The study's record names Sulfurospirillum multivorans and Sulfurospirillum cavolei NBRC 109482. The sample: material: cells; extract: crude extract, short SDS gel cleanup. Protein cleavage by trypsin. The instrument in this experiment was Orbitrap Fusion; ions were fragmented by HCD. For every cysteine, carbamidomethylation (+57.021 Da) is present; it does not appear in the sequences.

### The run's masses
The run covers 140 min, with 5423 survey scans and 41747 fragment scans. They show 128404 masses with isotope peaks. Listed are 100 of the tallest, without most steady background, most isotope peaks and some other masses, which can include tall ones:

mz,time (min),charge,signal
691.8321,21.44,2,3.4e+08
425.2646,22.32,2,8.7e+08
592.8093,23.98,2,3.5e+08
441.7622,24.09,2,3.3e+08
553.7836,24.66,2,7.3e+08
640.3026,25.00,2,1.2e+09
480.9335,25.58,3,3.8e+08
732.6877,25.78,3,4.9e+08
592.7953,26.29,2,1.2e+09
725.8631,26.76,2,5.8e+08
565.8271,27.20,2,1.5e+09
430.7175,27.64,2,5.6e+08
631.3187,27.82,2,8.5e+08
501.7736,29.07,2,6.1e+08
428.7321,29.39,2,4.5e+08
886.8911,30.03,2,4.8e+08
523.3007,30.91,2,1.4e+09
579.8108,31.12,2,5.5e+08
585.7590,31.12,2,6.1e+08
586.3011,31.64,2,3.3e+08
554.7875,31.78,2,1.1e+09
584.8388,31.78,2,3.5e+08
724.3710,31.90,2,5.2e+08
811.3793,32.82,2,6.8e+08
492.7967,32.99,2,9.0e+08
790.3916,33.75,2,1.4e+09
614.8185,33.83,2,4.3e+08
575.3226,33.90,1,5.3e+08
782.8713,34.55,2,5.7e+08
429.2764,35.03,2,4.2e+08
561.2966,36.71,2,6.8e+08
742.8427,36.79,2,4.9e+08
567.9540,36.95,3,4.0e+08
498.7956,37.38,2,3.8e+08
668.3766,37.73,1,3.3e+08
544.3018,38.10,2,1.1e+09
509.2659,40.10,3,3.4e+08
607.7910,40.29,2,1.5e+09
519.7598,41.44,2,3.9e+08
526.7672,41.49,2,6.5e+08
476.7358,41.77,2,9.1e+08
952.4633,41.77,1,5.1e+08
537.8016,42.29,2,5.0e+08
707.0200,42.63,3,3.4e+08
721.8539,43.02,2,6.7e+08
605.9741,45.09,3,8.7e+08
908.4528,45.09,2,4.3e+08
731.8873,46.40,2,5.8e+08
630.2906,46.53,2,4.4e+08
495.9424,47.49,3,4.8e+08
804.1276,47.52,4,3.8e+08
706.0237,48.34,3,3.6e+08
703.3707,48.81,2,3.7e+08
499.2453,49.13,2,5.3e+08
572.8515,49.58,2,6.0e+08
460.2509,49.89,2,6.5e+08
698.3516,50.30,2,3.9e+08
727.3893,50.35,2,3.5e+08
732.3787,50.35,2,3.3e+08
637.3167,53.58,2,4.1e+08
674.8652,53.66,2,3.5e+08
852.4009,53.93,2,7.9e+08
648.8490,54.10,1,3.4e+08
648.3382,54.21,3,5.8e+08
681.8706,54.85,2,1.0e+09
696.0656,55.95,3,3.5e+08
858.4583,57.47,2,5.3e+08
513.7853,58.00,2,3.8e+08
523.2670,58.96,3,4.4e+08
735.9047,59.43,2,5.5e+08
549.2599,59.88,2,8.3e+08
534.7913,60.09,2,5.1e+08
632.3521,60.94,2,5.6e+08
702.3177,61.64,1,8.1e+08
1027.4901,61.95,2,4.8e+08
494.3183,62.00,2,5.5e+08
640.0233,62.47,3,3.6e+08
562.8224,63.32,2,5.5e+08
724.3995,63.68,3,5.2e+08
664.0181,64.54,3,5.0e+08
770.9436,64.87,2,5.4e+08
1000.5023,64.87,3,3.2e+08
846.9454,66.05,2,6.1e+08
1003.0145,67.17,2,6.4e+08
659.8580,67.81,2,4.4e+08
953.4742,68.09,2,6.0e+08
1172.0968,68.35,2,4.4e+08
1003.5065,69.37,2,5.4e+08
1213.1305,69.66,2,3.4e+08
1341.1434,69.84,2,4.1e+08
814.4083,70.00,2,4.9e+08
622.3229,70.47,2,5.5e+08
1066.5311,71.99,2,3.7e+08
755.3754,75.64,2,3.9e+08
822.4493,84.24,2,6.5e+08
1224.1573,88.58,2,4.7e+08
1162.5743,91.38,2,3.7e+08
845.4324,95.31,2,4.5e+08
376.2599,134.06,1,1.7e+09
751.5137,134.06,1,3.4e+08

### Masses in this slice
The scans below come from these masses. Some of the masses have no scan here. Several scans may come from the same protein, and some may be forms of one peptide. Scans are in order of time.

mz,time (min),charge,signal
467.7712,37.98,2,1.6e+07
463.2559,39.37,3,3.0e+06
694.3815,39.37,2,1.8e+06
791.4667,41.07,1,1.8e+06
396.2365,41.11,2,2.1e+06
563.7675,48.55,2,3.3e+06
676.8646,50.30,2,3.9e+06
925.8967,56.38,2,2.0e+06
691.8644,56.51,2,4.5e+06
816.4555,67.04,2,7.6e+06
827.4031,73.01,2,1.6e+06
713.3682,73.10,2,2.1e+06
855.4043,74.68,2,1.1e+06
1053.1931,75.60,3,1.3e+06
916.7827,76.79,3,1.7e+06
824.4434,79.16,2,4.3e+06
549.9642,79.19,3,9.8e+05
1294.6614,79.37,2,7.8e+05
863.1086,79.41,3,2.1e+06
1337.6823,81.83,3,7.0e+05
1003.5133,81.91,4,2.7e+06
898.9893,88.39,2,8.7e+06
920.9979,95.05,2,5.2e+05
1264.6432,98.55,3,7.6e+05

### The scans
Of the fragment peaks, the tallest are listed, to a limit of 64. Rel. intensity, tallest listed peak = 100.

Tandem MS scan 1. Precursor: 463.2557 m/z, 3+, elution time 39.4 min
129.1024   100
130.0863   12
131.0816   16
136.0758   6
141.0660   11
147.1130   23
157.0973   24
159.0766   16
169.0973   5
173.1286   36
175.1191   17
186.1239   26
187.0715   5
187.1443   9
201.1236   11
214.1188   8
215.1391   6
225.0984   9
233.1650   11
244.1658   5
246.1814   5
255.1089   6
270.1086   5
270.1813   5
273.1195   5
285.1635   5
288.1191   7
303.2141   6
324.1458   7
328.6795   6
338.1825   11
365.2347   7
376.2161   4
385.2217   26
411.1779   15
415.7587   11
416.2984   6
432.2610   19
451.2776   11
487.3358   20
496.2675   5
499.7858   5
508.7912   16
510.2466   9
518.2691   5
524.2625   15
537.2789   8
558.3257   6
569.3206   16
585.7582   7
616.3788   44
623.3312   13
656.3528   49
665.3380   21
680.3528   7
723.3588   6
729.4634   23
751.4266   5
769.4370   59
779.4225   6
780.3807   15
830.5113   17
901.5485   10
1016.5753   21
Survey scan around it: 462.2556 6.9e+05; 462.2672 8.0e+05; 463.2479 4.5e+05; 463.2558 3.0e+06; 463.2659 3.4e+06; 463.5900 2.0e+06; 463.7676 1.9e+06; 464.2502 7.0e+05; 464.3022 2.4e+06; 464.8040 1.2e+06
Proposed sequence: GTNVDATIEALKR - secure, 99%
Protein: UDP-N-acetylmuramoylalanine--D-glutamate ligase (SMUL_2531, A0AA86AN25)
Interpreted peaks: 175.1191 [y1+] | 303.2141 [y2+] | 416.2984 [y3+] | 487.3358 [y4+] | 616.3788 [y5+] | 729.4634 [y6+] | 365.2347 [y6++] | 830.5113 [y7+] | 415.7587 [y7++] | 901.5485 [y8+] | 451.2776 [y8++] | 1016.5753 [y9+] | 508.7912 [y9++] | 558.3257 [y10++] | 159.0766 [b2+] | 273.1195 [b3+] | 499.7858 [y9-H2O++] | 141.0660 [b2-H2O+] | 255.1089 [b3-H2O+] | 131.0816 [a2+] | 270.1086 [internal DAT-H2O] | 288.1191 [internal DAT]
Probable co-eluting peptide: GVLSHWVK, 2+, precursor 463.27. Ions: 147.1130 [y1+] | 157.0973 [b2+] | 246.1814 [y2+] | 270.1813 [b3+] | 432.2610 [y3+] | 569.3206 [y4+] | 656.3528 [y5+] | 680.3528 [b6+] | 769.4370 [y6+] | 779.4225 [b7+]

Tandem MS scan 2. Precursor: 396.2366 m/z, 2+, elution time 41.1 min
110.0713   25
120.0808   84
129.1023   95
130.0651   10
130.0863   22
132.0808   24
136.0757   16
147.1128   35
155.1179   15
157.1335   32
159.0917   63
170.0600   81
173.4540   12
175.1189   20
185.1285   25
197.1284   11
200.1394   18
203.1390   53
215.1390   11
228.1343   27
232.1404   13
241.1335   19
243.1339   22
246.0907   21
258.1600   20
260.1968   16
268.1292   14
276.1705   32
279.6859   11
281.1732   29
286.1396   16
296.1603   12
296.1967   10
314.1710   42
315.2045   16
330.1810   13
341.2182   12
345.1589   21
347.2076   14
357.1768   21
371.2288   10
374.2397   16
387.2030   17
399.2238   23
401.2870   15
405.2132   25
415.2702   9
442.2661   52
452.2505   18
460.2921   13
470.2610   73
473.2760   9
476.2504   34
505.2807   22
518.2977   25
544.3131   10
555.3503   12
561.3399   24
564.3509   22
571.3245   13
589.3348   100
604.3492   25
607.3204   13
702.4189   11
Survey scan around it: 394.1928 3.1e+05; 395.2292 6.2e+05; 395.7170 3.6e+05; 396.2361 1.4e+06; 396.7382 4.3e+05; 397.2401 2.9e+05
Proposed sequence: FKELALA - secure, 98%
Protein: UDP-N-acetylmuramoylalanine--D-glutamate ligase (SMUL_2531, A0AA86AN25)
Interpreted peaks: 203.1390 [y2+] | 276.1705 [b2+] | 405.2132 [b3+] | 518.2977 [b4+] | 589.3348 [b5+] | 702.4189 [b6+] | 185.1285 [y2-H2O+] | 258.1600 [b2-H2O+] | 387.2030 [b3-H2O+] | 571.3245 [b5-H2O+] | 561.3399 [a5+] | 296.1603 [internal ELA-H2O] | 314.1710 [internal ELA] | 371.2288 [internal KEL] | 442.2661 [internal KELA] | 120.0808 [imm. F]

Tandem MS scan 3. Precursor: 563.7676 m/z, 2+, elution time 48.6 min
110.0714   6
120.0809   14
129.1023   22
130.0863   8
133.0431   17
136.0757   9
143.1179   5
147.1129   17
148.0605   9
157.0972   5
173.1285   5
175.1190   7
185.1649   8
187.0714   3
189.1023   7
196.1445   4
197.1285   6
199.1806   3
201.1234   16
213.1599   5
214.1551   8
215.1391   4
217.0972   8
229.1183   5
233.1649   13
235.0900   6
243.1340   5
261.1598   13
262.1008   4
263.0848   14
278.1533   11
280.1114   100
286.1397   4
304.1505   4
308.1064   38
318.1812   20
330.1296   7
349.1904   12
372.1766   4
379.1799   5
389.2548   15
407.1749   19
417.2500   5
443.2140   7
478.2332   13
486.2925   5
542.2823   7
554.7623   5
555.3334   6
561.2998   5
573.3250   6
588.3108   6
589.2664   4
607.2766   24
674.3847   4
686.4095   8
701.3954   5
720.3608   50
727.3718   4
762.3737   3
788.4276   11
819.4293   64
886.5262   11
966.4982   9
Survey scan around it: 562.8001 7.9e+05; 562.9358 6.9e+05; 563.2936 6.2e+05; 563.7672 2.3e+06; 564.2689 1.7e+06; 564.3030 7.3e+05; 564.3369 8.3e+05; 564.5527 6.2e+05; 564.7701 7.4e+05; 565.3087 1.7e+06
Proposed sequence: CFVIEEAMK - secure, 99%
Protein: UDP-N-acetylmuramoylalanine--D-glutamate ligase (SMUL_2531, A0AA86AN25)
Interpreted peaks: 147.1129 [y1+] | 278.1533 [y2+] | 349.1904 [y3+] | 478.2332 [y4+] | 607.2766 [y5+] | 720.3608 [y6+] | 819.4293 [y7+] | 966.4982 [y8+] | 308.1064 [b2+] | 407.1749 [b3+] | 129.1023 [y1-H2O+] | 130.0863 [y1-NH3+] | 589.2664 [y5-H2O+] | 133.0431 [a1+] | 280.1114 [a2+] | 379.1799 [a3+] | 554.7623 [parent-H2O++] | 185.1649 [internal VI-CO] | 213.1599 [internal VI] | 215.1391 [internal IE-CO] | 243.1340 [internal IE] | 330.1296 [internal EEA] | 372.1766 [internal IEE] | 443.2140 [internal IEEA] | 120.0809 [imm. F]

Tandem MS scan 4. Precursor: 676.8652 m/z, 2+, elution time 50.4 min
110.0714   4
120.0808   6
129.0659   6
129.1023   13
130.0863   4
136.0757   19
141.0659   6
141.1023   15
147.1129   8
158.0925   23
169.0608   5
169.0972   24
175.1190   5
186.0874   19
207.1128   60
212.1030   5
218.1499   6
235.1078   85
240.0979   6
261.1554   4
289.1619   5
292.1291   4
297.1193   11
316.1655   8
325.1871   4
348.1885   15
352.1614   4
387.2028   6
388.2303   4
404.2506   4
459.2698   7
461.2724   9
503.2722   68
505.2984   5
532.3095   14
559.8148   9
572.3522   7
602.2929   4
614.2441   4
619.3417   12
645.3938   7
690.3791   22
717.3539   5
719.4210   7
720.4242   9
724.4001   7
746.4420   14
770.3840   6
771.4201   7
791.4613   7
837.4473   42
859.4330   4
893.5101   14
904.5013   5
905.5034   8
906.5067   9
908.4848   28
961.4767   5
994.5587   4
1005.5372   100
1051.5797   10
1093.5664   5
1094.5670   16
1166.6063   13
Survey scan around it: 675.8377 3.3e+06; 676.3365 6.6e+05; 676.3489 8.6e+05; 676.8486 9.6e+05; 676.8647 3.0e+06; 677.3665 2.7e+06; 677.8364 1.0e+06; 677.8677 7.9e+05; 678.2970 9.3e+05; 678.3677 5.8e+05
Proposed sequence: AYLPAFANTSVAK - secure, 99%
Protein: ATP-grasp family protein (SMUL_1011, A0AA86AME5)
Interpreted peaks: 147.1129 [y1+] | 218.1499 [y2+] | 404.2506 [y4+] | 505.2984 [y5+] | 619.3417 [y6+] | 690.3791 [y7+] | 837.4473 [y8+] | 908.4848 [y9+] | 1005.5372 [y10+] | 503.2722 [y10++] | 559.8148 [y11++] | 235.1078 [b2+] | 348.1885 [b3+] | 129.1023 [y1-H2O+] | 130.0863 [y1-NH3+] | 207.1128 [a2+] | 141.1023 [internal PA-CO] | 169.0972 [internal PA] | 316.1655 [internal PAF] | 387.2028 [internal PAFA] | 602.2929 [internal PAFANT] | 120.0808 [imm. F] | 136.0757 [imm. Y]
Probable co-eluting peptide: NADGTFTIALSGGK, 2+, precursor 676.35. Ions: 186.0874 [b2+] | 261.1554 [y3+] | 461.2724 [y5+] | 532.3095 [y6+] | 645.3938 [y7+] | 746.4420 [y8+] | 893.5101 [y9+] | 994.5587 [y10+] | 1051.5797 [y11+] | 1166.6063 [y12+]

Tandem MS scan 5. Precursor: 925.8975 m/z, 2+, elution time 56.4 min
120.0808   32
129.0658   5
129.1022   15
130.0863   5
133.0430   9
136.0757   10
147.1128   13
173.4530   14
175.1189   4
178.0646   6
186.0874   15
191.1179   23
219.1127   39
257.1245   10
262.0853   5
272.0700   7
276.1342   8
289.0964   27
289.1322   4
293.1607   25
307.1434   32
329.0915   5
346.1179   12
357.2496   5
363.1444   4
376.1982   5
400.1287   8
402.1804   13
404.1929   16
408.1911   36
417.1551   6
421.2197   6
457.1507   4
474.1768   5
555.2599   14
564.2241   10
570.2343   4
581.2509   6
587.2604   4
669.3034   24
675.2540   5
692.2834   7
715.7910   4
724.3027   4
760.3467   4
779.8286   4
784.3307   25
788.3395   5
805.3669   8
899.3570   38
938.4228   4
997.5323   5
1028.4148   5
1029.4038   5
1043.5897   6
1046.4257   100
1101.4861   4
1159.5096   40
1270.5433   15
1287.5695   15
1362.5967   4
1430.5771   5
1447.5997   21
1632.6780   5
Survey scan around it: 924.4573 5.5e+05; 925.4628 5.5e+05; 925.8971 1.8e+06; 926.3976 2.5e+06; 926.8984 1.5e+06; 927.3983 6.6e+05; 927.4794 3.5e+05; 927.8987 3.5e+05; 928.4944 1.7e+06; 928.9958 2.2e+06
Proposed sequence: FAGQCQIFDDNFTCK - secure, 99%
Protein: UDP-N-acetylmuramoylalanine--D-glutamate ligase (SMUL_2531, A0AA86AN25)
Interpreted peaks: 147.1128 [y1+] | 307.1434 [y2+] | 408.1911 [y3+] | 555.2599 [y4+] | 669.3034 [y5+] | 784.3307 [y6+] | 899.3570 [y7+] | 1046.4257 [y8+] | 1159.5096 [y9+] | 1287.5695 [y10+] | 1447.5997 [y11+] | 724.3027 [y11++] | 788.3395 [y12++] | 1632.6780 [y13+] | 219.1127 [b2+] | 276.1342 [b3+] | 404.1929 [b4+] | 564.2241 [b5+] | 692.2834 [b6+] | 805.3669 [b7+] | 129.1022 [y1-H2O+] | 130.0863 [y1-NH3+] | 289.1322 [y2-H2O+] | 1028.4148 [y8-H2O+] | 1029.4038 [y8-NH3+] | 1270.5433 [y10-NH3+] | 1430.5771 [y11-NH3+] | 715.7910 [y11-NH3++] | 675.2540 [b6-NH3+] | 191.1179 [a2+] | 376.1982 [a4+] | 129.0658 [internal AG] | 186.0874 [internal GQ] | 257.1245 [internal AGQ] | 262.0853 [internal TC] | 289.0964 [internal QC] | 346.1179 [internal GQC] | 402.1804 [internal CQI] | 417.1551 [internal QCQ] | 474.1768 [internal GQCQ] | 120.0808 [imm. F] | 133.0430 [imm. C(cam)]

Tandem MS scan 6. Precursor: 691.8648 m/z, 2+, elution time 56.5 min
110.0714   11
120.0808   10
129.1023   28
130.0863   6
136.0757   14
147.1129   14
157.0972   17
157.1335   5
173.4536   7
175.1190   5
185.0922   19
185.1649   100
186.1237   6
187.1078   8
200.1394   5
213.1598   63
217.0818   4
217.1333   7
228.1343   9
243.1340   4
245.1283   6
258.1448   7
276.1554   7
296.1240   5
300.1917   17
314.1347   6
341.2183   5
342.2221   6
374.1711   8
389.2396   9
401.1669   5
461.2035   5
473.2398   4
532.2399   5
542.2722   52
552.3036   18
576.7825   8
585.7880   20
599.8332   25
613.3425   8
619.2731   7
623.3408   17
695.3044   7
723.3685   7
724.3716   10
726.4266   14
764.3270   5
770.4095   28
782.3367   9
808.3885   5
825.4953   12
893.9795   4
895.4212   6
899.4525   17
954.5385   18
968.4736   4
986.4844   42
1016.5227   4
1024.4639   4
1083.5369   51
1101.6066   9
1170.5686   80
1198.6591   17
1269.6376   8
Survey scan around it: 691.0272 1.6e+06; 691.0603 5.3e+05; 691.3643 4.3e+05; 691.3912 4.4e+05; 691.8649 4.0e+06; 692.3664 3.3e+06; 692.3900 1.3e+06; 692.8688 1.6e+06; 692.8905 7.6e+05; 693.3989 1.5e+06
Proposed sequence: IVSPSEFAYLEK - secure, 99%
Protein: ATP-grasp family protein (SMUL_1011, A0AA86AME5)
Interpreted peaks: 147.1129 [y1+] | 276.1554 [y2+] | 389.2396 [y3+] | 552.3036 [y4+] | 623.3408 [y5+] | 770.4095 [y6+] | 899.4525 [y7+] | 986.4844 [y8+] | 1083.5369 [y9+] | 542.2722 [y9++] | 1170.5686 [y10+] | 585.7880 [y10++] | 1269.6376 [y11+] | 213.1598 [b2+] | 300.1917 [b3+] | 129.1023 [y1-H2O+] | 130.0863 [y1-NH3+] | 258.1448 [y2-H2O+] | 968.4736 [y8-H2O+] | 576.7825 [y10-H2O++] | 185.1649 [a2+] | 157.0972 [internal SP-CO] | 185.0922 [internal SP] | 187.1078 [internal VS] | 217.0818 [internal SE] | 243.1340 [internal LE] | 296.1240 [internal PSE-H2O] | 314.1347 [internal PSE] | 401.1669 [internal SPSE] | 461.2035 [internal PSEF] | 532.2399 [internal PSEFA] | 695.3044 [internal PSEFAY] | 120.0808 [imm. F] | 136.0757 [imm. Y]

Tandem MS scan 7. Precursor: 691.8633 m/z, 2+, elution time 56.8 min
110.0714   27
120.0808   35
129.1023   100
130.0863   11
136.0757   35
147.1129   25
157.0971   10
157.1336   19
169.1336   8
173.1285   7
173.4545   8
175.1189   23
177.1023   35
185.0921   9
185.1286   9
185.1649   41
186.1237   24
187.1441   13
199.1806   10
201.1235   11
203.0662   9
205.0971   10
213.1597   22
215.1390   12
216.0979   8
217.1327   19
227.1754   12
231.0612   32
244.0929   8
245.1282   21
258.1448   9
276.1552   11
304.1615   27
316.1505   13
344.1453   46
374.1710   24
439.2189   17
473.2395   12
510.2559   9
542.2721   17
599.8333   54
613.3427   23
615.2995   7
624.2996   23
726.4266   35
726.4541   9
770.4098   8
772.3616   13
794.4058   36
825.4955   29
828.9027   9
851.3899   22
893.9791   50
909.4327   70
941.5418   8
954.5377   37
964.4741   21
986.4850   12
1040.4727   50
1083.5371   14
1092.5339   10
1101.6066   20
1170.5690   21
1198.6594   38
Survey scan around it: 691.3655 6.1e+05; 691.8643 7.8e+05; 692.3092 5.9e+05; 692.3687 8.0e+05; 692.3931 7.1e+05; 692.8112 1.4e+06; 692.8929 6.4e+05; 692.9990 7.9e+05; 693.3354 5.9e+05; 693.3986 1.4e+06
The same precursor as scan 6 and at about the same time. Recurring here: that scan's b2+, y1+, y2+, y6+, y8+, y9+, y9++ and y10+.
Proposed sequence: IVSPSEFAYLEK - secure, 98%
Protein: ATP-grasp family protein (SMUL_1011, A0AA86AME5)
Interpreted peaks: 147.1129 [y1+] | 276.1552 [y2+] | 770.4098 [y6+] | 986.4850 [y8+] | 1083.5371 [y9+] | 542.2721 [y9++] | 1170.5690 [y10+] | 213.1597 [b2+] | 129.1023 [y1-H2O+] | 130.0863 [y1-NH3+] | 258.1448 [y2-H2O+] | 185.1649 [a2+] | 120.0808 [imm. F] | 136.0757 [imm. Y]

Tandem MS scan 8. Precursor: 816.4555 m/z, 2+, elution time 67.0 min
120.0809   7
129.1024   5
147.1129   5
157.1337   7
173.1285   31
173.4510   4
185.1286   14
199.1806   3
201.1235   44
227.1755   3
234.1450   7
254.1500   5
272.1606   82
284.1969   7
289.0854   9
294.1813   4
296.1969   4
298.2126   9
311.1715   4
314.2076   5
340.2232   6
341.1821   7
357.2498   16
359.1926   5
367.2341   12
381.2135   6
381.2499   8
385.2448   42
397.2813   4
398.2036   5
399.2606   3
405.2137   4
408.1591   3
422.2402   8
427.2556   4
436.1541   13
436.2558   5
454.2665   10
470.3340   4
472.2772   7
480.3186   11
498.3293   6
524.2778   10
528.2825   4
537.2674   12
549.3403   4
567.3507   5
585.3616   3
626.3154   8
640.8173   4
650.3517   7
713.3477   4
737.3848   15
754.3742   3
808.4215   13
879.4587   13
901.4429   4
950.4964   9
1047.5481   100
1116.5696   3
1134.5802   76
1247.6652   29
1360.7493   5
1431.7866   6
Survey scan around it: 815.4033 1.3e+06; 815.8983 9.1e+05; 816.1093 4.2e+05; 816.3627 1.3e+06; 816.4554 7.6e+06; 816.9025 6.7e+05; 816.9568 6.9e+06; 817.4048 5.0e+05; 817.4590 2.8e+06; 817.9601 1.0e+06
Proposed sequence: TVALLSPAAASLDQFK - secure, 99%
Protein: UDP-N-acetylmuramoylalanine--D-glutamate ligase (SMUL_2531, A0AA86AN25)
Interpreted peaks: 147.1129 [y1+] | 294.1813 [y2+] | 422.2402 [y3+] | 537.2674 [y4+] | 650.3517 [y5+] | 737.3848 [y6+] | 808.4215 [y7+] | 879.4587 [y8+] | 950.4964 [y9+] | 1047.5481 [y10+] | 524.2778 [y10++] | 1134.5802 [y11+] | 1247.6652 [y12+] | 1360.7493 [y13+] | 1431.7866 [y14+] | 201.1235 [b2+] | 272.1606 [b3+] | 385.2448 [b4+] | 498.3293 [b5+] | 585.3616 [b6+] | 129.1024 [y1-H2O+] | 405.2137 [y3-NH3+] | 1116.5696 [y11-H2O+] | 254.1500 [b3-H2O+] | 367.2341 [b4-H2O+] | 480.3186 [b5-H2O+] | 567.3507 [b6-H2O+] | 173.1285 [a2+] | 357.2498 [a4+] | 470.3340 [a5+] | 157.1337 [internal AL-CO] | 185.1286 [internal AL] | 199.1806 [internal LL-CO] | 227.1755 [internal LL] | 284.1969 [internal VAL] | 296.1969 [internal LLS-H2O] | 298.2126 [internal ALL] | 311.1715 [internal PAAA] | 314.2076 [internal LLS] | 397.2813 [internal VALL] | 398.2036 [internal PAAAS] | 120.0809 [imm. F]

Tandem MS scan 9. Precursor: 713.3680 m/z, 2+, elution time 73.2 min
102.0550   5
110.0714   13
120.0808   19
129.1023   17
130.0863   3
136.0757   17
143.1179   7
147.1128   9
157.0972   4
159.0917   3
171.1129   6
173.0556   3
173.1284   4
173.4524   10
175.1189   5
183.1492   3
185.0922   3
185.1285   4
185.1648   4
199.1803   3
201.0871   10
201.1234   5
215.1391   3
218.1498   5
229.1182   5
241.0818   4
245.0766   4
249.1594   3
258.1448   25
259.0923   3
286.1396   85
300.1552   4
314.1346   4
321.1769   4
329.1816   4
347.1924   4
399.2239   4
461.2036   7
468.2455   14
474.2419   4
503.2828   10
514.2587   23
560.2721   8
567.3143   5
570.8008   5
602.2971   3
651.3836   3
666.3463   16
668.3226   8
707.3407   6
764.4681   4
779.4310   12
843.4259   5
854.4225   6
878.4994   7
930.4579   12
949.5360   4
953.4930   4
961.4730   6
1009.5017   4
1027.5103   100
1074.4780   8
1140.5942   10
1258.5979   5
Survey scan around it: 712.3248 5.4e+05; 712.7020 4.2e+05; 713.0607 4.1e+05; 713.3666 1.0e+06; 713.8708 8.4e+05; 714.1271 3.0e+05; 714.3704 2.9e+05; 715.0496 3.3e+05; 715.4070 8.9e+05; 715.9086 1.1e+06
Proposed sequence: DGIIPSEFVFSSK - secure, 99%
Protein: ATP-grasp family protein (SMUL_1011, A0AA86AME5)
Interpreted peaks: 147.1128 [y1+] | 321.1769 [y3+] | 468.2455 [y4+] | 567.3143 [y5+] | 843.4259 [y7+] | 930.4579 [y8+] | 1027.5103 [y9+] | 514.2587 [y9++] | 1140.5942 [y10+] | 570.8008 [y10++] | 173.0556 [b2+] | 286.1396 [b3+] | 399.2239 [b4+] | 129.1023 [y1-H2O+] | 130.0863 [y1-NH3+] | 1009.5017 [y9-H2O+] | 258.1448 [a3+] | 143.1179 [internal GI-CO] | 157.0972 [internal PS-CO] | 171.1129 [internal GI] | 185.0922 [internal PS] | 314.1346 [internal PSE] | 461.2036 [internal PSEF] | 560.2721 [internal PSEFV] | 707.3407 [internal PSEFVF] | 102.0550 [imm. E] | 120.0808 [imm. F]

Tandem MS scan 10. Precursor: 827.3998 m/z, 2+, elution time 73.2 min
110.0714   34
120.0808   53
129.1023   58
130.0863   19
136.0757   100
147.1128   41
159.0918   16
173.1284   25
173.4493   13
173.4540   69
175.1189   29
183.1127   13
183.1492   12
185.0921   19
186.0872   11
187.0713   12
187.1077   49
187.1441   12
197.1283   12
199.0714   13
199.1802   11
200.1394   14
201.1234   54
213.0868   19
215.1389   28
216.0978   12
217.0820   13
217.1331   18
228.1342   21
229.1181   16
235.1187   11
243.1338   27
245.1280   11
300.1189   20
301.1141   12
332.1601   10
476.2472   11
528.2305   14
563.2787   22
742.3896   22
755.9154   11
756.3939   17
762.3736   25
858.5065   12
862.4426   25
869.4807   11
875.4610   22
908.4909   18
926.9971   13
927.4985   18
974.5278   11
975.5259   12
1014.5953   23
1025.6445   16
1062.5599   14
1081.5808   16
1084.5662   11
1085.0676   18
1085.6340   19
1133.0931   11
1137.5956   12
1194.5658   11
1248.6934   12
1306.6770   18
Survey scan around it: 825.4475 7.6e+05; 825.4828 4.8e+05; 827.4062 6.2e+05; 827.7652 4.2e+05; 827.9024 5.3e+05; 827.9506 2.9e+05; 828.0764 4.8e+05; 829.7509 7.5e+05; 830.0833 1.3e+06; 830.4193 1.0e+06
Proposed sequence: ESMPFSIWISGTNGK - secure, 99%
Protein: UDP-N-acetylmuramoylalanine--D-glutamate ligase (SMUL_2531, A0AA86AN25)
Interpreted peaks: 147.1128 [y1+] | 476.2472 [y5+] | 563.2787 [y6+] | 862.4426 [y8+] | 975.5259 [y9+] | 1062.5599 [y10+] | 1306.6770 [y12+] | 217.0820 [b2+] | 129.1023 [y1-H2O+] | 130.0863 [y1-NH3+] | 187.1077 [y2-NH3+] | 199.0714 [b2-H2O+] | 332.1601 [internal PFS] | 120.0808 [imm. F] | 159.0918 [imm. W]

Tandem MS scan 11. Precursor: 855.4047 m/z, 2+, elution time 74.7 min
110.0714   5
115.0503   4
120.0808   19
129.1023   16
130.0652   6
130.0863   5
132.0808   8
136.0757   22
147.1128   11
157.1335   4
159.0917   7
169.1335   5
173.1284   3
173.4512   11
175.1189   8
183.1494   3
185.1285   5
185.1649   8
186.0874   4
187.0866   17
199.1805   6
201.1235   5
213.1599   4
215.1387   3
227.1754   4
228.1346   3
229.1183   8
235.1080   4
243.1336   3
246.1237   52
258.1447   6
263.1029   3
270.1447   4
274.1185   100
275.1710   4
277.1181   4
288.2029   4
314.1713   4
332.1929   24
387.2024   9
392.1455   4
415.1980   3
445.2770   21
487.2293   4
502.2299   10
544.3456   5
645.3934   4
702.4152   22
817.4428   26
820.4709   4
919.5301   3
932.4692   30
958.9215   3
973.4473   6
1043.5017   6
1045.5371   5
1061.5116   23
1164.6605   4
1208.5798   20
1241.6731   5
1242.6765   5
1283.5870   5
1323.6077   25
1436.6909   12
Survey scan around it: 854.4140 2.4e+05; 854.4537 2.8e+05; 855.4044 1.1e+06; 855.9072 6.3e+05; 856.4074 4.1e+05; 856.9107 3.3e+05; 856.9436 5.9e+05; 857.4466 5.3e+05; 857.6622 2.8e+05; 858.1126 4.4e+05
Proposed sequence: unknown

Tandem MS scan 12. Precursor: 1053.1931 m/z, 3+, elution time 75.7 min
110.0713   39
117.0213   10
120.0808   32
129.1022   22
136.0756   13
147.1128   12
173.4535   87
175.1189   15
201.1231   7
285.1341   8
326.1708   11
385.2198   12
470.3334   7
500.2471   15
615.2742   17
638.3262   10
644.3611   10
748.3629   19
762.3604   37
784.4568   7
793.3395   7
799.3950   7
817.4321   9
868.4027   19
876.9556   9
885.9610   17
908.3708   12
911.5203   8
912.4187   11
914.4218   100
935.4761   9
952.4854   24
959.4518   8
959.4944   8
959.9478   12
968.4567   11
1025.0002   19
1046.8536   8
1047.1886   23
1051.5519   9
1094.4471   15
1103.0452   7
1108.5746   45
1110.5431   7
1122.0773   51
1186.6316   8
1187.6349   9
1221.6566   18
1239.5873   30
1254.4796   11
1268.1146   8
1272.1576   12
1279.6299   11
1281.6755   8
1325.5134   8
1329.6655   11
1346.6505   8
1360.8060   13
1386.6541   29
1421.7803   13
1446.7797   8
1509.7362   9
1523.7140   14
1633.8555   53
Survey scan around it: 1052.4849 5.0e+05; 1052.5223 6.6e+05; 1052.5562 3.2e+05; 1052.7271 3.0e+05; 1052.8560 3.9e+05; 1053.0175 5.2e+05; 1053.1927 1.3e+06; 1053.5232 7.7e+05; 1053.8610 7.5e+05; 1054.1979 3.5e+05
Proposed sequence: RLDDDALDPVEFHPDSLIGVSNITQAYR isolated at M+1 - secure, 99%
Protein: ATP-grasp family protein (SMUL_1011, A0AA86AME5)
Interpreted peaks: 175.1189 [y1+] | 638.3262 [y5+] | 952.4854 [y8+] | 1051.5519 [y9+] | 1108.5746 [y10+] | 1221.6566 [y11+] | 1421.7803 [y13+] | 1633.8555 [y15+] | 817.4321 [y15++] | 885.9610 [y16++] | 959.4944 [y17++] | 1122.0773 [y20++] | 385.2198 [b3+] | 500.2471 [b4+] | 615.2742 [b5+] | 799.3950 [b7+] | 914.4218 [b8+] | 1110.5431 [b10+] | 1239.5873 [b11+] | 1386.6541 [b12+] | 1523.7140 [b13+] | 762.3604 [b13++] | 868.4027 [b15++] | 968.4567 [b17++] | 1025.0002 [b18++] | 1103.0452 [b20++] | 876.9556 [y16-H2O++] | 959.4518 [b17-H2O++] | 959.9478 [b17-NH3++] | 1046.8536 [parent-H2O+++] | 1047.1886 [parent-NH3+++] | 201.1231 [internal SL] | 285.1341 [internal FH] | 326.1708 [internal LDP] | 110.0713 [imm. H] | 120.0808 [imm. F] | 136.0756 [imm. Y]

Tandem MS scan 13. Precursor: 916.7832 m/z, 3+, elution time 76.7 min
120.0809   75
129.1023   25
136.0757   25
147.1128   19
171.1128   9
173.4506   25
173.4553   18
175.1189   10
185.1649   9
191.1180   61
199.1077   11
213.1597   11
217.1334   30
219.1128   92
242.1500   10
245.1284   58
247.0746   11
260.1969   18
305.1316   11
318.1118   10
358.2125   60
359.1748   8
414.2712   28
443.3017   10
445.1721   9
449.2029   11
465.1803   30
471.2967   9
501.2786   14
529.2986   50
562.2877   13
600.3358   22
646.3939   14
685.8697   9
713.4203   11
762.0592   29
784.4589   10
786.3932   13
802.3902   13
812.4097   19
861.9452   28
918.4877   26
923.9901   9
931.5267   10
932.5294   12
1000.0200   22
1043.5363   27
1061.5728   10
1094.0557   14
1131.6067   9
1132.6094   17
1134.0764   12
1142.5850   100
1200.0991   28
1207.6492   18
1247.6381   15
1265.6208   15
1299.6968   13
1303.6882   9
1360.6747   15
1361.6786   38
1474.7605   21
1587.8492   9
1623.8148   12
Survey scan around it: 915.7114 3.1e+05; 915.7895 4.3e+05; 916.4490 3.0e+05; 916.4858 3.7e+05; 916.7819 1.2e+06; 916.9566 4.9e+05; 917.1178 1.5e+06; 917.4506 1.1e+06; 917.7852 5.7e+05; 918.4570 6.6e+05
Proposed sequence: FAMDPTSYIVNSSQGGGFKDTWVLK - secure, 99%
Protein: ATP-grasp family protein (SMUL_1011, A0AA86AME5)
Interpreted peaks: 147.1128 [y1+] | 260.1969 [y2+] | 646.3939 [y5+] | 1207.6492 [y11+] | 1623.8148 [y15+] | 812.4097 [y15++] | 861.9452 [y16++] | 918.4877 [y17++] | 1000.0200 [y18++] | 1043.5363 [y19++] | 1094.0557 [y20++] | 1142.5850 [y21++] | 1200.0991 [y22++] | 1265.6208 [y23++] | 219.1128 [b2+] | 465.1803 [b4+] | 129.1023 [y1-H2O+] | 1132.6094 [y10-H2O+] | 1134.0764 [y21-NH3++] | 191.1180 [a2+] | 171.1128 [internal PT-CO] | 185.1649 [internal IV-CO] | 199.1077 [internal PT] | 213.1597 [internal IV] | 247.0746 [internal MD] | 318.1118 [internal AMD] | 445.1721 [internal MDPT] | 449.2029 [internal PTSY] | 562.2877 [internal PTSYI] | 120.0809 [imm. F] | 136.0757 [imm. Y]

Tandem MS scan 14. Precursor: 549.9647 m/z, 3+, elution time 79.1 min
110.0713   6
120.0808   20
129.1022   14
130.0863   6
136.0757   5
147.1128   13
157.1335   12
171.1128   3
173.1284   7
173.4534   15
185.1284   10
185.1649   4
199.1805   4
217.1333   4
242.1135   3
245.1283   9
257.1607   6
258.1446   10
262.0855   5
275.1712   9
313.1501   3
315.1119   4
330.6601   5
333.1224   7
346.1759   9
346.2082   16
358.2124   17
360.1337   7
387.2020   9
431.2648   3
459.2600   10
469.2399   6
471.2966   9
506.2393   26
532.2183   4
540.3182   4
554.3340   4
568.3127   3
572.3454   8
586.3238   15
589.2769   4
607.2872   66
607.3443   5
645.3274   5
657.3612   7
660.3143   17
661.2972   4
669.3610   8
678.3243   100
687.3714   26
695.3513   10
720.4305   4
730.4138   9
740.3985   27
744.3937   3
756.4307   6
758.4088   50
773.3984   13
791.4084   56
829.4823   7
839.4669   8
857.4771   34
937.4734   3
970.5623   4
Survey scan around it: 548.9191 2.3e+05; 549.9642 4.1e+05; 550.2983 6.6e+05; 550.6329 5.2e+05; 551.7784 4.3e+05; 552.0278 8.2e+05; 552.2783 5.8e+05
Proposed sequence: TPFLLDAVLATCAQK - secure, 99%
Protein: UDP-N-acetylmuramoylalanine--D-glutamate ligase (SMUL_2531, A0AA86AN25)
Interpreted peaks: 147.1128 [y1+] | 275.1712 [y2+] | 346.2082 [y3+] | 506.2393 [y4+] | 607.2872 [y5+] | 678.3243 [y6+] | 791.4084 [y7+] | 346.1759 [b3+] | 459.2600 [b4+] | 572.3454 [b5+] | 687.3714 [b6+] | 758.4088 [b7+] | 857.4771 [b8+] | 970.5623 [b9+] | 129.1022 [y1-H2O+] | 130.0863 [y1-NH3+] | 257.1607 [y2-H2O+] | 258.1446 [y2-NH3+] | 589.2769 [y5-H2O+] | 660.3143 [y6-H2O+] | 661.2972 [y6-NH3+] | 330.6601 [y6-H2O++] | 773.3984 [y7-H2O+] | 387.2020 [y7-H2O++] | 554.3340 [b5-H2O+] | 669.3610 [b6-H2O+] | 740.3985 [b7-H2O+] | 839.4669 [b8-H2O+] | 171.1128 [a2+] | 431.2648 [a4+] | 730.4138 [a7+] | 829.4823 [a8+] | 157.1335 [internal LA-CO] | 185.1284 [internal LA] | 217.1333 [internal PF-CO] | 245.1283 [internal PF] | 262.0855 [internal TC] | 315.1119 [internal ATC-H2O] | 333.1224 [internal ATC] | 358.2124 [internal PFL] | 360.1337 [internal CAQ] | 471.2966 [internal PFLL] | 586.3238 [internal PFLLD] | 657.3612 [internal PFLLDA] | 120.0808 [imm. F]

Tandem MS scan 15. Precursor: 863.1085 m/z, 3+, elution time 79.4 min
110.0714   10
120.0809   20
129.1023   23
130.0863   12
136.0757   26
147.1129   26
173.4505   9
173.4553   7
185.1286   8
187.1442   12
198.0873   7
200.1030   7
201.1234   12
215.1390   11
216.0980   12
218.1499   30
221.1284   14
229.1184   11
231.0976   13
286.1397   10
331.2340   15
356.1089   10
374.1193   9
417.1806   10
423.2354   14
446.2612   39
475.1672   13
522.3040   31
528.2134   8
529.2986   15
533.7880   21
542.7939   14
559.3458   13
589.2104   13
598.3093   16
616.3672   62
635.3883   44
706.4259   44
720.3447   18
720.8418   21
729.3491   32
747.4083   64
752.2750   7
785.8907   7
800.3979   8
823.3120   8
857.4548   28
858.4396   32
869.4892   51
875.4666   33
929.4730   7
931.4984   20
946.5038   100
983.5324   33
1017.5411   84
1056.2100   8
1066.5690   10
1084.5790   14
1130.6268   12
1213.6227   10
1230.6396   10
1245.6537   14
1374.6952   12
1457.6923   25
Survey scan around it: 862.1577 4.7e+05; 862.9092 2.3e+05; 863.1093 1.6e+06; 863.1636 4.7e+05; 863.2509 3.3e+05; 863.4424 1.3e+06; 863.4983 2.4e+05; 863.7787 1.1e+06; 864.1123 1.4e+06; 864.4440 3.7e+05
Proposed sequence: TLAHVIAYNTEEDLAAQMGIDIAK - secure, 99%
Protein: UDP-N-acetylmuramoylalanine--D-glutamate ligase (SMUL_2531, A0AA86AN25)
Interpreted peaks: 147.1129 [y1+] | 218.1499 [y2+] | 331.2340 [y3+] | 446.2612 [y4+] | 559.3458 [y5+] | 616.3672 [y6+] | 747.4083 [y7+] | 875.4666 [y8+] | 946.5038 [y9+] | 1017.5411 [y10+] | 1130.6268 [y11+] | 1245.6537 [y12+] | 1374.6952 [y13+] | 215.1390 [b2+] | 423.2354 [b4+] | 522.3040 [b5+] | 635.3883 [b6+] | 706.4259 [b7+] | 869.4892 [b8+] | 983.5324 [b9+] | 1084.5790 [b10+] | 542.7939 [b10++] | 1213.6227 [b11+] | 1457.6923 [b13+] | 729.3491 [b13++] | 785.8907 [b14++] | 129.1023 [y1-H2O+] | 130.0863 [y1-NH3+] | 201.1234 [y2-NH3+] | 857.4548 [y8-H2O+] | 858.4396 [y8-NH3+] | 929.4730 [y9-NH3+] | 1066.5690 [b10-H2O+] | 533.7880 [b10-H2O++] | 598.3093 [b11-H2O++] | 720.3447 [b13-H2O++] | 720.8418 [b13-NH3++] | 187.1442 [a2+] | 185.1286 [internal LA] | 198.0873 [internal NT-H2O] | 200.1030 [internal AQ] | 216.0980 [internal NT] | 229.1184 [internal DL] | 231.0976 [internal TE] | 286.1397 [internal GID] | 356.1089 [internal EED-H2O] | 374.1193 [internal EED] | 417.1806 [internal MGID] | 475.1672 [internal TEED] | 110.0714 [imm. H] | 136.0757 [imm. Y]

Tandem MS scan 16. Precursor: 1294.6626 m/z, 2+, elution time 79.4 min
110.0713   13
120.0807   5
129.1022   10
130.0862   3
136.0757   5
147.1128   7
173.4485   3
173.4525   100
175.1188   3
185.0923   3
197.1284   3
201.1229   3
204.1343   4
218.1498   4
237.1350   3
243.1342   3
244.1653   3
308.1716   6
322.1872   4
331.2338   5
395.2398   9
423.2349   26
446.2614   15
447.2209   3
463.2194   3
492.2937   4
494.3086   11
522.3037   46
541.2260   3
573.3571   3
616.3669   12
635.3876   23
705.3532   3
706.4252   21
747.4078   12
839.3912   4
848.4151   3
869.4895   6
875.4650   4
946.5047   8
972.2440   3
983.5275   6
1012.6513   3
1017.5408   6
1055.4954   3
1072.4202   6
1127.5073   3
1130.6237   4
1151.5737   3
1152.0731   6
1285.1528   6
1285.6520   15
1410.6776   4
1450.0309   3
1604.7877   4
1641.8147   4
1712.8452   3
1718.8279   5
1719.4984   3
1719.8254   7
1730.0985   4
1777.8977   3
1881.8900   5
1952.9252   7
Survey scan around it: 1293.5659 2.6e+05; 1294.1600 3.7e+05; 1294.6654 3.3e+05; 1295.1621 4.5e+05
Proposed sequence: TLAHVIAYNTEEDLAAQMGIDIAK isolated at M+1 - secure, 99%
Protein: UDP-N-acetylmuramoylalanine--D-glutamate ligase (SMUL_2531, A0AA86AN25)
Interpreted peaks: 147.1128 [y1+] | 218.1498 [y2+] | 331.2338 [y3+] | 446.2614 [y4+] | 616.3669 [y6+] | 747.4078 [y7+] | 875.4650 [y8+] | 946.5047 [y9+] | 1017.5408 [y10+] | 1130.6237 [y11+] | 1604.7877 [y15+] | 1718.8279 [y16+] | 1881.8900 [y17+] | 1952.9252 [y18+] | 1151.5737 [y21++] | 423.2349 [b4+] | 522.3037 [b5+] | 635.3876 [b6+] | 706.4252 [b7+] | 869.4895 [b8+] | 983.5275 [b9+] | 1641.8147 [b15+] | 1712.8452 [b16+] | 129.1022 [y1-H2O+] | 130.0862 [y1-NH3+] | 201.1229 [y2-NH3+] | 197.1284 [b2-H2O+] | 848.4151 [b16-NH3++] | 395.2398 [a4+] | 494.3086 [a5+] | 1285.1528 [parent-H2O++] | 1285.6520 [parent-NH3++] | 237.1350 [internal HV] | 308.1716 [internal AHV] | 322.1872 [internal LAH] | 110.0713 [imm. H] | 136.0757 [imm. Y] | 1152.0731 [y21++ iso1] | 1719.8254 [y16+ iso1]

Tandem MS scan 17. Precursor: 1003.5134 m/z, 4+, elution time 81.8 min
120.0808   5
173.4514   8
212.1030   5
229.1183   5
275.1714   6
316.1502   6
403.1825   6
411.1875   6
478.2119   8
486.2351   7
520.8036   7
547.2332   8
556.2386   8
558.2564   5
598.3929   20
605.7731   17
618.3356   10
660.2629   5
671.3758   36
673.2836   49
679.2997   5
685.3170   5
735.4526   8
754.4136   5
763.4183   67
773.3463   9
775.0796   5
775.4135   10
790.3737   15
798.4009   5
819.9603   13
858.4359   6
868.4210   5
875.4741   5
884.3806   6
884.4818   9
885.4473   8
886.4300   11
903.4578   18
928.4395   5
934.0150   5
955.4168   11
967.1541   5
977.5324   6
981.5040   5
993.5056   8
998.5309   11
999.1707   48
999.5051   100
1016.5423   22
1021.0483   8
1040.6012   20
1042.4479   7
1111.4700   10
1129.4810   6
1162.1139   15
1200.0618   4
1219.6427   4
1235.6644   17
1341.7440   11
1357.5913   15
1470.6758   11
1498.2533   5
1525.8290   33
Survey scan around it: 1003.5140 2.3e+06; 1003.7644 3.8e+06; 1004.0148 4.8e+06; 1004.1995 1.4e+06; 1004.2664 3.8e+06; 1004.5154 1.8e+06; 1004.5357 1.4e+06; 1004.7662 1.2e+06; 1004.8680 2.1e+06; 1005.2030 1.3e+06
Proposed sequence: ATDAFGNLLLPPSEFDPNASSVEIPSPGFPAHHPLIQK - probable, 90%
Protein: UDP-N-acetylmuramoylalanine--D-glutamate ligase (SMUL_2531, A0AA86AN25)
Interpreted peaks: 275.1714 [y2+] | 598.3929 [y5+] | 735.4526 [y6+] | 1040.6012 [y9+] | 520.8036 [y9++] | 1341.7440 [y12+] | 671.3758 [y12++] | 1525.8290 [y14+] | 763.4183 [y14++] | 819.9603 [y15++] | 884.4818 [y16++] | 934.0150 [y17++] | 977.5324 [y18++] | 1021.0483 [y19++] | 1162.1139 [y22++] | 775.0796 [y22+++] | 1498.2533 [y28++] | 999.1707 [y28+++] | 790.3737 [b8+] | 903.4578 [b9+] | 1016.5423 [b10+] | 754.4136 [y14-H2O++] | 875.4741 [y16-H2O++] | 660.2629 [b7-NH3+] | 773.3463 [b8-NH3+] | 885.4473 [b9-H2O+] | 886.4300 [b9-NH3+] | 998.5309 [b10-H2O+] | 212.1030 [internal PN] | 229.1183 [internal VE] | 316.1502 [internal SVE] | 403.1825 [internal SSVE] | 411.1875 [internal PPSE] | 486.2351 [internal PSPGF] | 558.2564 [internal PPSEF] | 673.2836 [internal PPSEFD] | 120.0808 [imm. F] | 775.4135 [y22+++ iso1] | 999.5051 [y28+++ iso1]

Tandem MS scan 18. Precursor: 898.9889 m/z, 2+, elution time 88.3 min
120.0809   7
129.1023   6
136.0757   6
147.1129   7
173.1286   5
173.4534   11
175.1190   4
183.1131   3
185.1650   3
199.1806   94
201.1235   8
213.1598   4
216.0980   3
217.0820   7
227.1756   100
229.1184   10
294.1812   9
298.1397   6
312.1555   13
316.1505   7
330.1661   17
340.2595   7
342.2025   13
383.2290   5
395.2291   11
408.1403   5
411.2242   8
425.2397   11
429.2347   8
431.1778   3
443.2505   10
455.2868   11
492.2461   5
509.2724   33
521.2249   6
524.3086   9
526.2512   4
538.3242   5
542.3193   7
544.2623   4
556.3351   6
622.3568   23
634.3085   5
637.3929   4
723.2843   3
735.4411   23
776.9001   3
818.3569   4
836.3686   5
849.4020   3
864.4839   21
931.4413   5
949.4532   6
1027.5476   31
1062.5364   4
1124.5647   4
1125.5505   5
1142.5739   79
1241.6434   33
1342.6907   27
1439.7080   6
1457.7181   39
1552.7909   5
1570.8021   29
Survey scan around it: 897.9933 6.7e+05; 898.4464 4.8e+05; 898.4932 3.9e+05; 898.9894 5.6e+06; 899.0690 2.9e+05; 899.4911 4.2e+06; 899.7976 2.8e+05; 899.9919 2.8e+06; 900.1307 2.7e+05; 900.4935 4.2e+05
Proposed sequence: ILLDTVDYELLNTFK - secure, 99%
Protein: UDP-N-acetylmuramoylalanine--D-glutamate ligase (SMUL_2531, A0AA86AN25)
Interpreted peaks: 147.1129 [y1+] | 294.1812 [y2+] | 395.2291 [y3+] | 509.2724 [y4+] | 622.3568 [y5+] | 735.4411 [y6+] | 864.4839 [y7+] | 1027.5476 [y8+] | 1142.5739 [y9+] | 1241.6434 [y10+] | 1342.6907 [y11+] | 1457.7181 [y12+] | 1570.8021 [y13+] | 227.1756 [b2+] | 340.2595 [b3+] | 455.2868 [b4+] | 556.3351 [b5+] | 1062.5364 [b9+] | 129.1023 [y1-H2O+] | 492.2461 [y4-NH3+] | 1124.5647 [y9-H2O+] | 1125.5505 [y9-NH3+] | 1439.7080 [y12-H2O+] | 1552.7909 [y13-H2O+] | 776.9001 [y13-H2O++] | 538.3242 [b5-H2O+] | 637.3929 [b6-H2O+] | 199.1806 [a2+] | 173.1286 [internal TV-CO] | 183.1131 [internal TV-H2O] | 201.1235 [internal TV] | 216.0980 [internal NT] | 217.0820 [internal DT] | 229.1184 [internal LD] | 298.1397 [internal DTV-H2O] | 312.1555 [internal LDT-H2O] | 316.1505 [internal DTV] | 330.1661 [internal LDT] | 342.2025 [internal LLD] | 408.1403 [internal DYE] | 429.2347 [internal LDTV] | 431.1778 [internal DTVD] | 443.2505 [internal LLDT] | 521.2249 [internal DYEL] | 120.0809 [imm. F] | 136.0757 [imm. Y]

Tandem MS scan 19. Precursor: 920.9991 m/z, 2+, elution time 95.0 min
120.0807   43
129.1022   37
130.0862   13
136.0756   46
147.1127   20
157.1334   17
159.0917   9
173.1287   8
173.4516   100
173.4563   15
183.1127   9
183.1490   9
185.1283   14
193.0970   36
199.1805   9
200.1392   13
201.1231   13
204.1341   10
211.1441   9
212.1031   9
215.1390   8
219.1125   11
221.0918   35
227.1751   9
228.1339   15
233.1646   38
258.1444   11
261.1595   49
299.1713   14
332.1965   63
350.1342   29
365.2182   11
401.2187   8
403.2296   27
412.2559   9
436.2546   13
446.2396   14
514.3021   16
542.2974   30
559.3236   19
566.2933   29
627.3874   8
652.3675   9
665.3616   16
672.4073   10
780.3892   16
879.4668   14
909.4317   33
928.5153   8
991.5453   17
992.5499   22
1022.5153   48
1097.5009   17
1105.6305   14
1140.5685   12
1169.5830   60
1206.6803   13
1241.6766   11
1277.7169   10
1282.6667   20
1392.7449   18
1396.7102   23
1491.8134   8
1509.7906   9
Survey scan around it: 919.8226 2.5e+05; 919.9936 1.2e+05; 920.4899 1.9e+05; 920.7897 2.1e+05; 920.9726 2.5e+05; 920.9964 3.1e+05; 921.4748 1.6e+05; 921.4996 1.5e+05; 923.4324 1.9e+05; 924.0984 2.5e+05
Proposed sequence: IFALNLFLEDVYGAQK - secure, 99%
Protein: ATP-grasp family protein (SMUL_1011, A0AA86AME5)
Interpreted peaks: 147.1127 [y1+] | 403.2296 [y4+] | 566.2933 [y5+] | 665.3616 [y6+] | 780.3892 [y7+] | 909.4317 [y8+] | 1022.5153 [y9+] | 1169.5830 [y10+] | 1282.6667 [y11+] | 1396.7102 [y12+] | 1509.7906 [y13+] | 261.1595 [b2+] | 332.1965 [b3+] | 559.3236 [b5+] | 672.4073 [b6+] | 129.1022 [y1-H2O+] | 130.0862 [y1-NH3+] | 258.1444 [y2-NH3+] | 542.2974 [b5-NH3+] | 233.1646 [a2+] | 157.1334 [internal AL-CO] | 185.1283 [internal AL] | 193.0970 [internal YG-CO] | 200.1392 [internal LN-CO] | 219.1125 [internal FA] | 221.0918 [internal YG] | 228.1339 [internal LN] | 299.1713 [internal ALN] | 412.2559 [internal ALNL] | 446.2396 [internal FALN] | 120.0807 [imm. F] | 136.0756 [imm. Y]

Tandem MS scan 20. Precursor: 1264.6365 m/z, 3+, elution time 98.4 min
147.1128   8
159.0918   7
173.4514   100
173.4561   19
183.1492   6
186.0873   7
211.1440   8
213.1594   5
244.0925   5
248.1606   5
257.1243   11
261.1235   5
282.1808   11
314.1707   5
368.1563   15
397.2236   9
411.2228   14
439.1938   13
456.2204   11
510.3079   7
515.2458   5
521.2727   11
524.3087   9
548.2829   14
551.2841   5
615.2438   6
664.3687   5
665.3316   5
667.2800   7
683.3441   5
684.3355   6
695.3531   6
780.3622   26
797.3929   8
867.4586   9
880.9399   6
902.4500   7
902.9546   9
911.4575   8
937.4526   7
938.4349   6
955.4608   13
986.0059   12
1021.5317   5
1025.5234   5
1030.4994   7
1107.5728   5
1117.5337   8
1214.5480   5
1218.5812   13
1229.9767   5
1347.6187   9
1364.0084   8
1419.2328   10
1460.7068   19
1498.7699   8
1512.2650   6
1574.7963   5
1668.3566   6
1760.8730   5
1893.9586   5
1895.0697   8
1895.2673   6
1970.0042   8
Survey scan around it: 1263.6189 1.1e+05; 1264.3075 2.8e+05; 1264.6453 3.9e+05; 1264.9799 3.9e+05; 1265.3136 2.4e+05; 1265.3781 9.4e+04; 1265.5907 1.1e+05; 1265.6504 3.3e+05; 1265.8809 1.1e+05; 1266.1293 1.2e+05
Proposed sequence: QGAQAGGNIGTPLAELSAN(+0.98)APIWILETSSFTFHYTK - uncertain, 55%; else QGAQAGGNIGTPLAELSANAPIWILETSSFTFHYTK isolated at M+1 - outside chance, 30%
Deamidation and a 13C precursor both add about 1 Da.
Protein: UDP-N-acetylmuramoylalanine--D-glutamate ligase (SMUL_2531, A0AA86AN25)
Interpreted peaks (first sequence): 147.1128 [y1+] | 248.1606 [y2+] | 411.2228 [y3+] | 548.2829 [y4+] | 695.3531 [y5+] | 1030.4994 [y8+] | 1117.5337 [y9+] | 1218.5812 [y10+] | 1347.6187 [y11+] | 1460.7068 [y12+] | 1970.0042 [y16+] | 1419.2328 [y25++] | 186.0873 [b2+] | 257.1243 [b3+] | 456.2204 [b5+] | 797.3929 [b9+] | 955.4608 [b11+] | 368.1563 [b4-NH3+] | 439.1938 [b5-NH3+] | 667.2800 [b8-NH3+] | 780.3622 [b9-NH3+] | 937.4526 [b11-H2O+] | 938.4349 [b11-NH3+] | 183.1492 [internal PL-CO] | 211.1440 [internal PL] | 282.1808 [internal PLA] | 314.1707 [internal LAE] | 397.2236 [internal PIW] | 510.3079 [internal PIWI] | 524.3087 [internal PLAEL] | 159.0918 [imm. W]

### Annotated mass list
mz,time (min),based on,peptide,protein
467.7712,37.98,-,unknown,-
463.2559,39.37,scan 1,GTNVDATIEALKR,UDP-N-acetylmuramoylalanine--D-glutamate ligase (A0AA86AN25)
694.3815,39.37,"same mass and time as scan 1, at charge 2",GTNVDATIEALKR,UDP-N-acetylmuramoylalanine--D-glutamate ligase (A0AA86AN25)
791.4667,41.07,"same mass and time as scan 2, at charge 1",FKELALA,UDP-N-acetylmuramoylalanine--D-glutamate ligase (A0AA86AN25)
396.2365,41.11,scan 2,FKELALA,UDP-N-acetylmuramoylalanine--D-glutamate ligase (A0AA86AN25)
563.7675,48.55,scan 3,CFVIEEAMK,UDP-N-acetylmuramoylalanine--D-glutamate ligase (A0AA86AN25)
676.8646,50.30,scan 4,AYLPAFANTSVAK,ATP-grasp family protein (A0AA86AME5)
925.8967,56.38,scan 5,FAGQCQIFDDNFTCK,UDP-N-acetylmuramoylalanine--D-glutamate ligase (A0AA86AN25)
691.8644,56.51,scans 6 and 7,IVSPSEFAYLEK,ATP-grasp family protein (A0AA86AME5)
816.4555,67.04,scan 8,TVALLSPAAASLDQFK,UDP-N-acetylmuramoylalanine--D-glutamate ligase (A0AA86AN25)
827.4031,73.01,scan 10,ESMPFSIWISGTNGK,UDP-N-acetylmuramoylalanine--D-glutamate ligase (A0AA86AN25)
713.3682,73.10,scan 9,DGIIPSEFVFSSK,ATP-grasp family protein (A0AA86AME5)
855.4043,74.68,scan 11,unknown,-
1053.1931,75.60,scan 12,RLDDDALDPVEFHPDSLIGVSNITQAYR isolated at M+1,ATP-grasp family protein (A0AA86AME5)
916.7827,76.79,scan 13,FAMDPTSYIVNSSQGGGFKDTWVLK,ATP-grasp family protein (A0AA86AME5)
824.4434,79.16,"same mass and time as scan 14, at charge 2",TPFLLDAVLATCAQK,UDP-N-acetylmuramoylalanine--D-glutamate ligase (A0AA86AN25)
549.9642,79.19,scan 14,TPFLLDAVLATCAQK,UDP-N-acetylmuramoylalanine--D-glutamate ligase (A0AA86AN25)
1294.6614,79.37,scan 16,TLAHVIAYNTEEDLAAQMGIDIAK isolated at M+1,UDP-N-acetylmuramoylalanine--D-glutamate ligase (A0AA86AN25)
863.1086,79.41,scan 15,TLAHVIAYNTEEDLAAQMGIDIAK,UDP-N-acetylmuramoylalanine--D-glutamate ligase (A0AA86AN25)
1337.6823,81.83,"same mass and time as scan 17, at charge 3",ATDAFGNLLLPPSEFDPNASSVEIPSPGFPAHHPLIQK,UDP-N-acetylmuramoylalanine--D-glutamate ligase (A0AA86AN25)
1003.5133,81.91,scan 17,ATDAFGNLLLPPSEFDPNASSVEIPSPGFPAHHPLIQK,UDP-N-acetylmuramoylalanine--D-glutamate ligase (A0AA86AN25)
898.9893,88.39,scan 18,ILLDTVDYELLNTFK,UDP-N-acetylmuramoylalanine--D-glutamate ligase (A0AA86AN25)
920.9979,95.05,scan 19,IFALNLFLEDVYGAQK,ATP-grasp family protein (A0AA86AME5)
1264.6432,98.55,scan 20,QGAQAGGNIGTPLAELSAN(+0.98)APIWILETSSFTFHYTK (uncertain),UDP-N-acetylmuramoylalanine--D-glutamate ligase (A0AA86AN25)

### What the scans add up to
- Scans 1, 2, 3, 5, 8, 10, 14, 15, 16, 17, 18 and 20: 11 peptides of UDP-N-acetylmuramoylalanine--D-glutamate ligase (SMUL_2531, A0AA86AN25). These scans cover residues 18-70, 83-97, 111-146, 200-223, 228-257, 280-292, 349-357, 367-382 and 391-397 of its 397 residues.
- Scans 4, 6, 7, 9, 12, 13 and 19: 6 peptides of ATP-grasp family protein (SMUL_1011, A0AA86AME5). These scans cover residues 59-70, 76-91, 95-120, 256-283 and 430-454 of its 457 residues.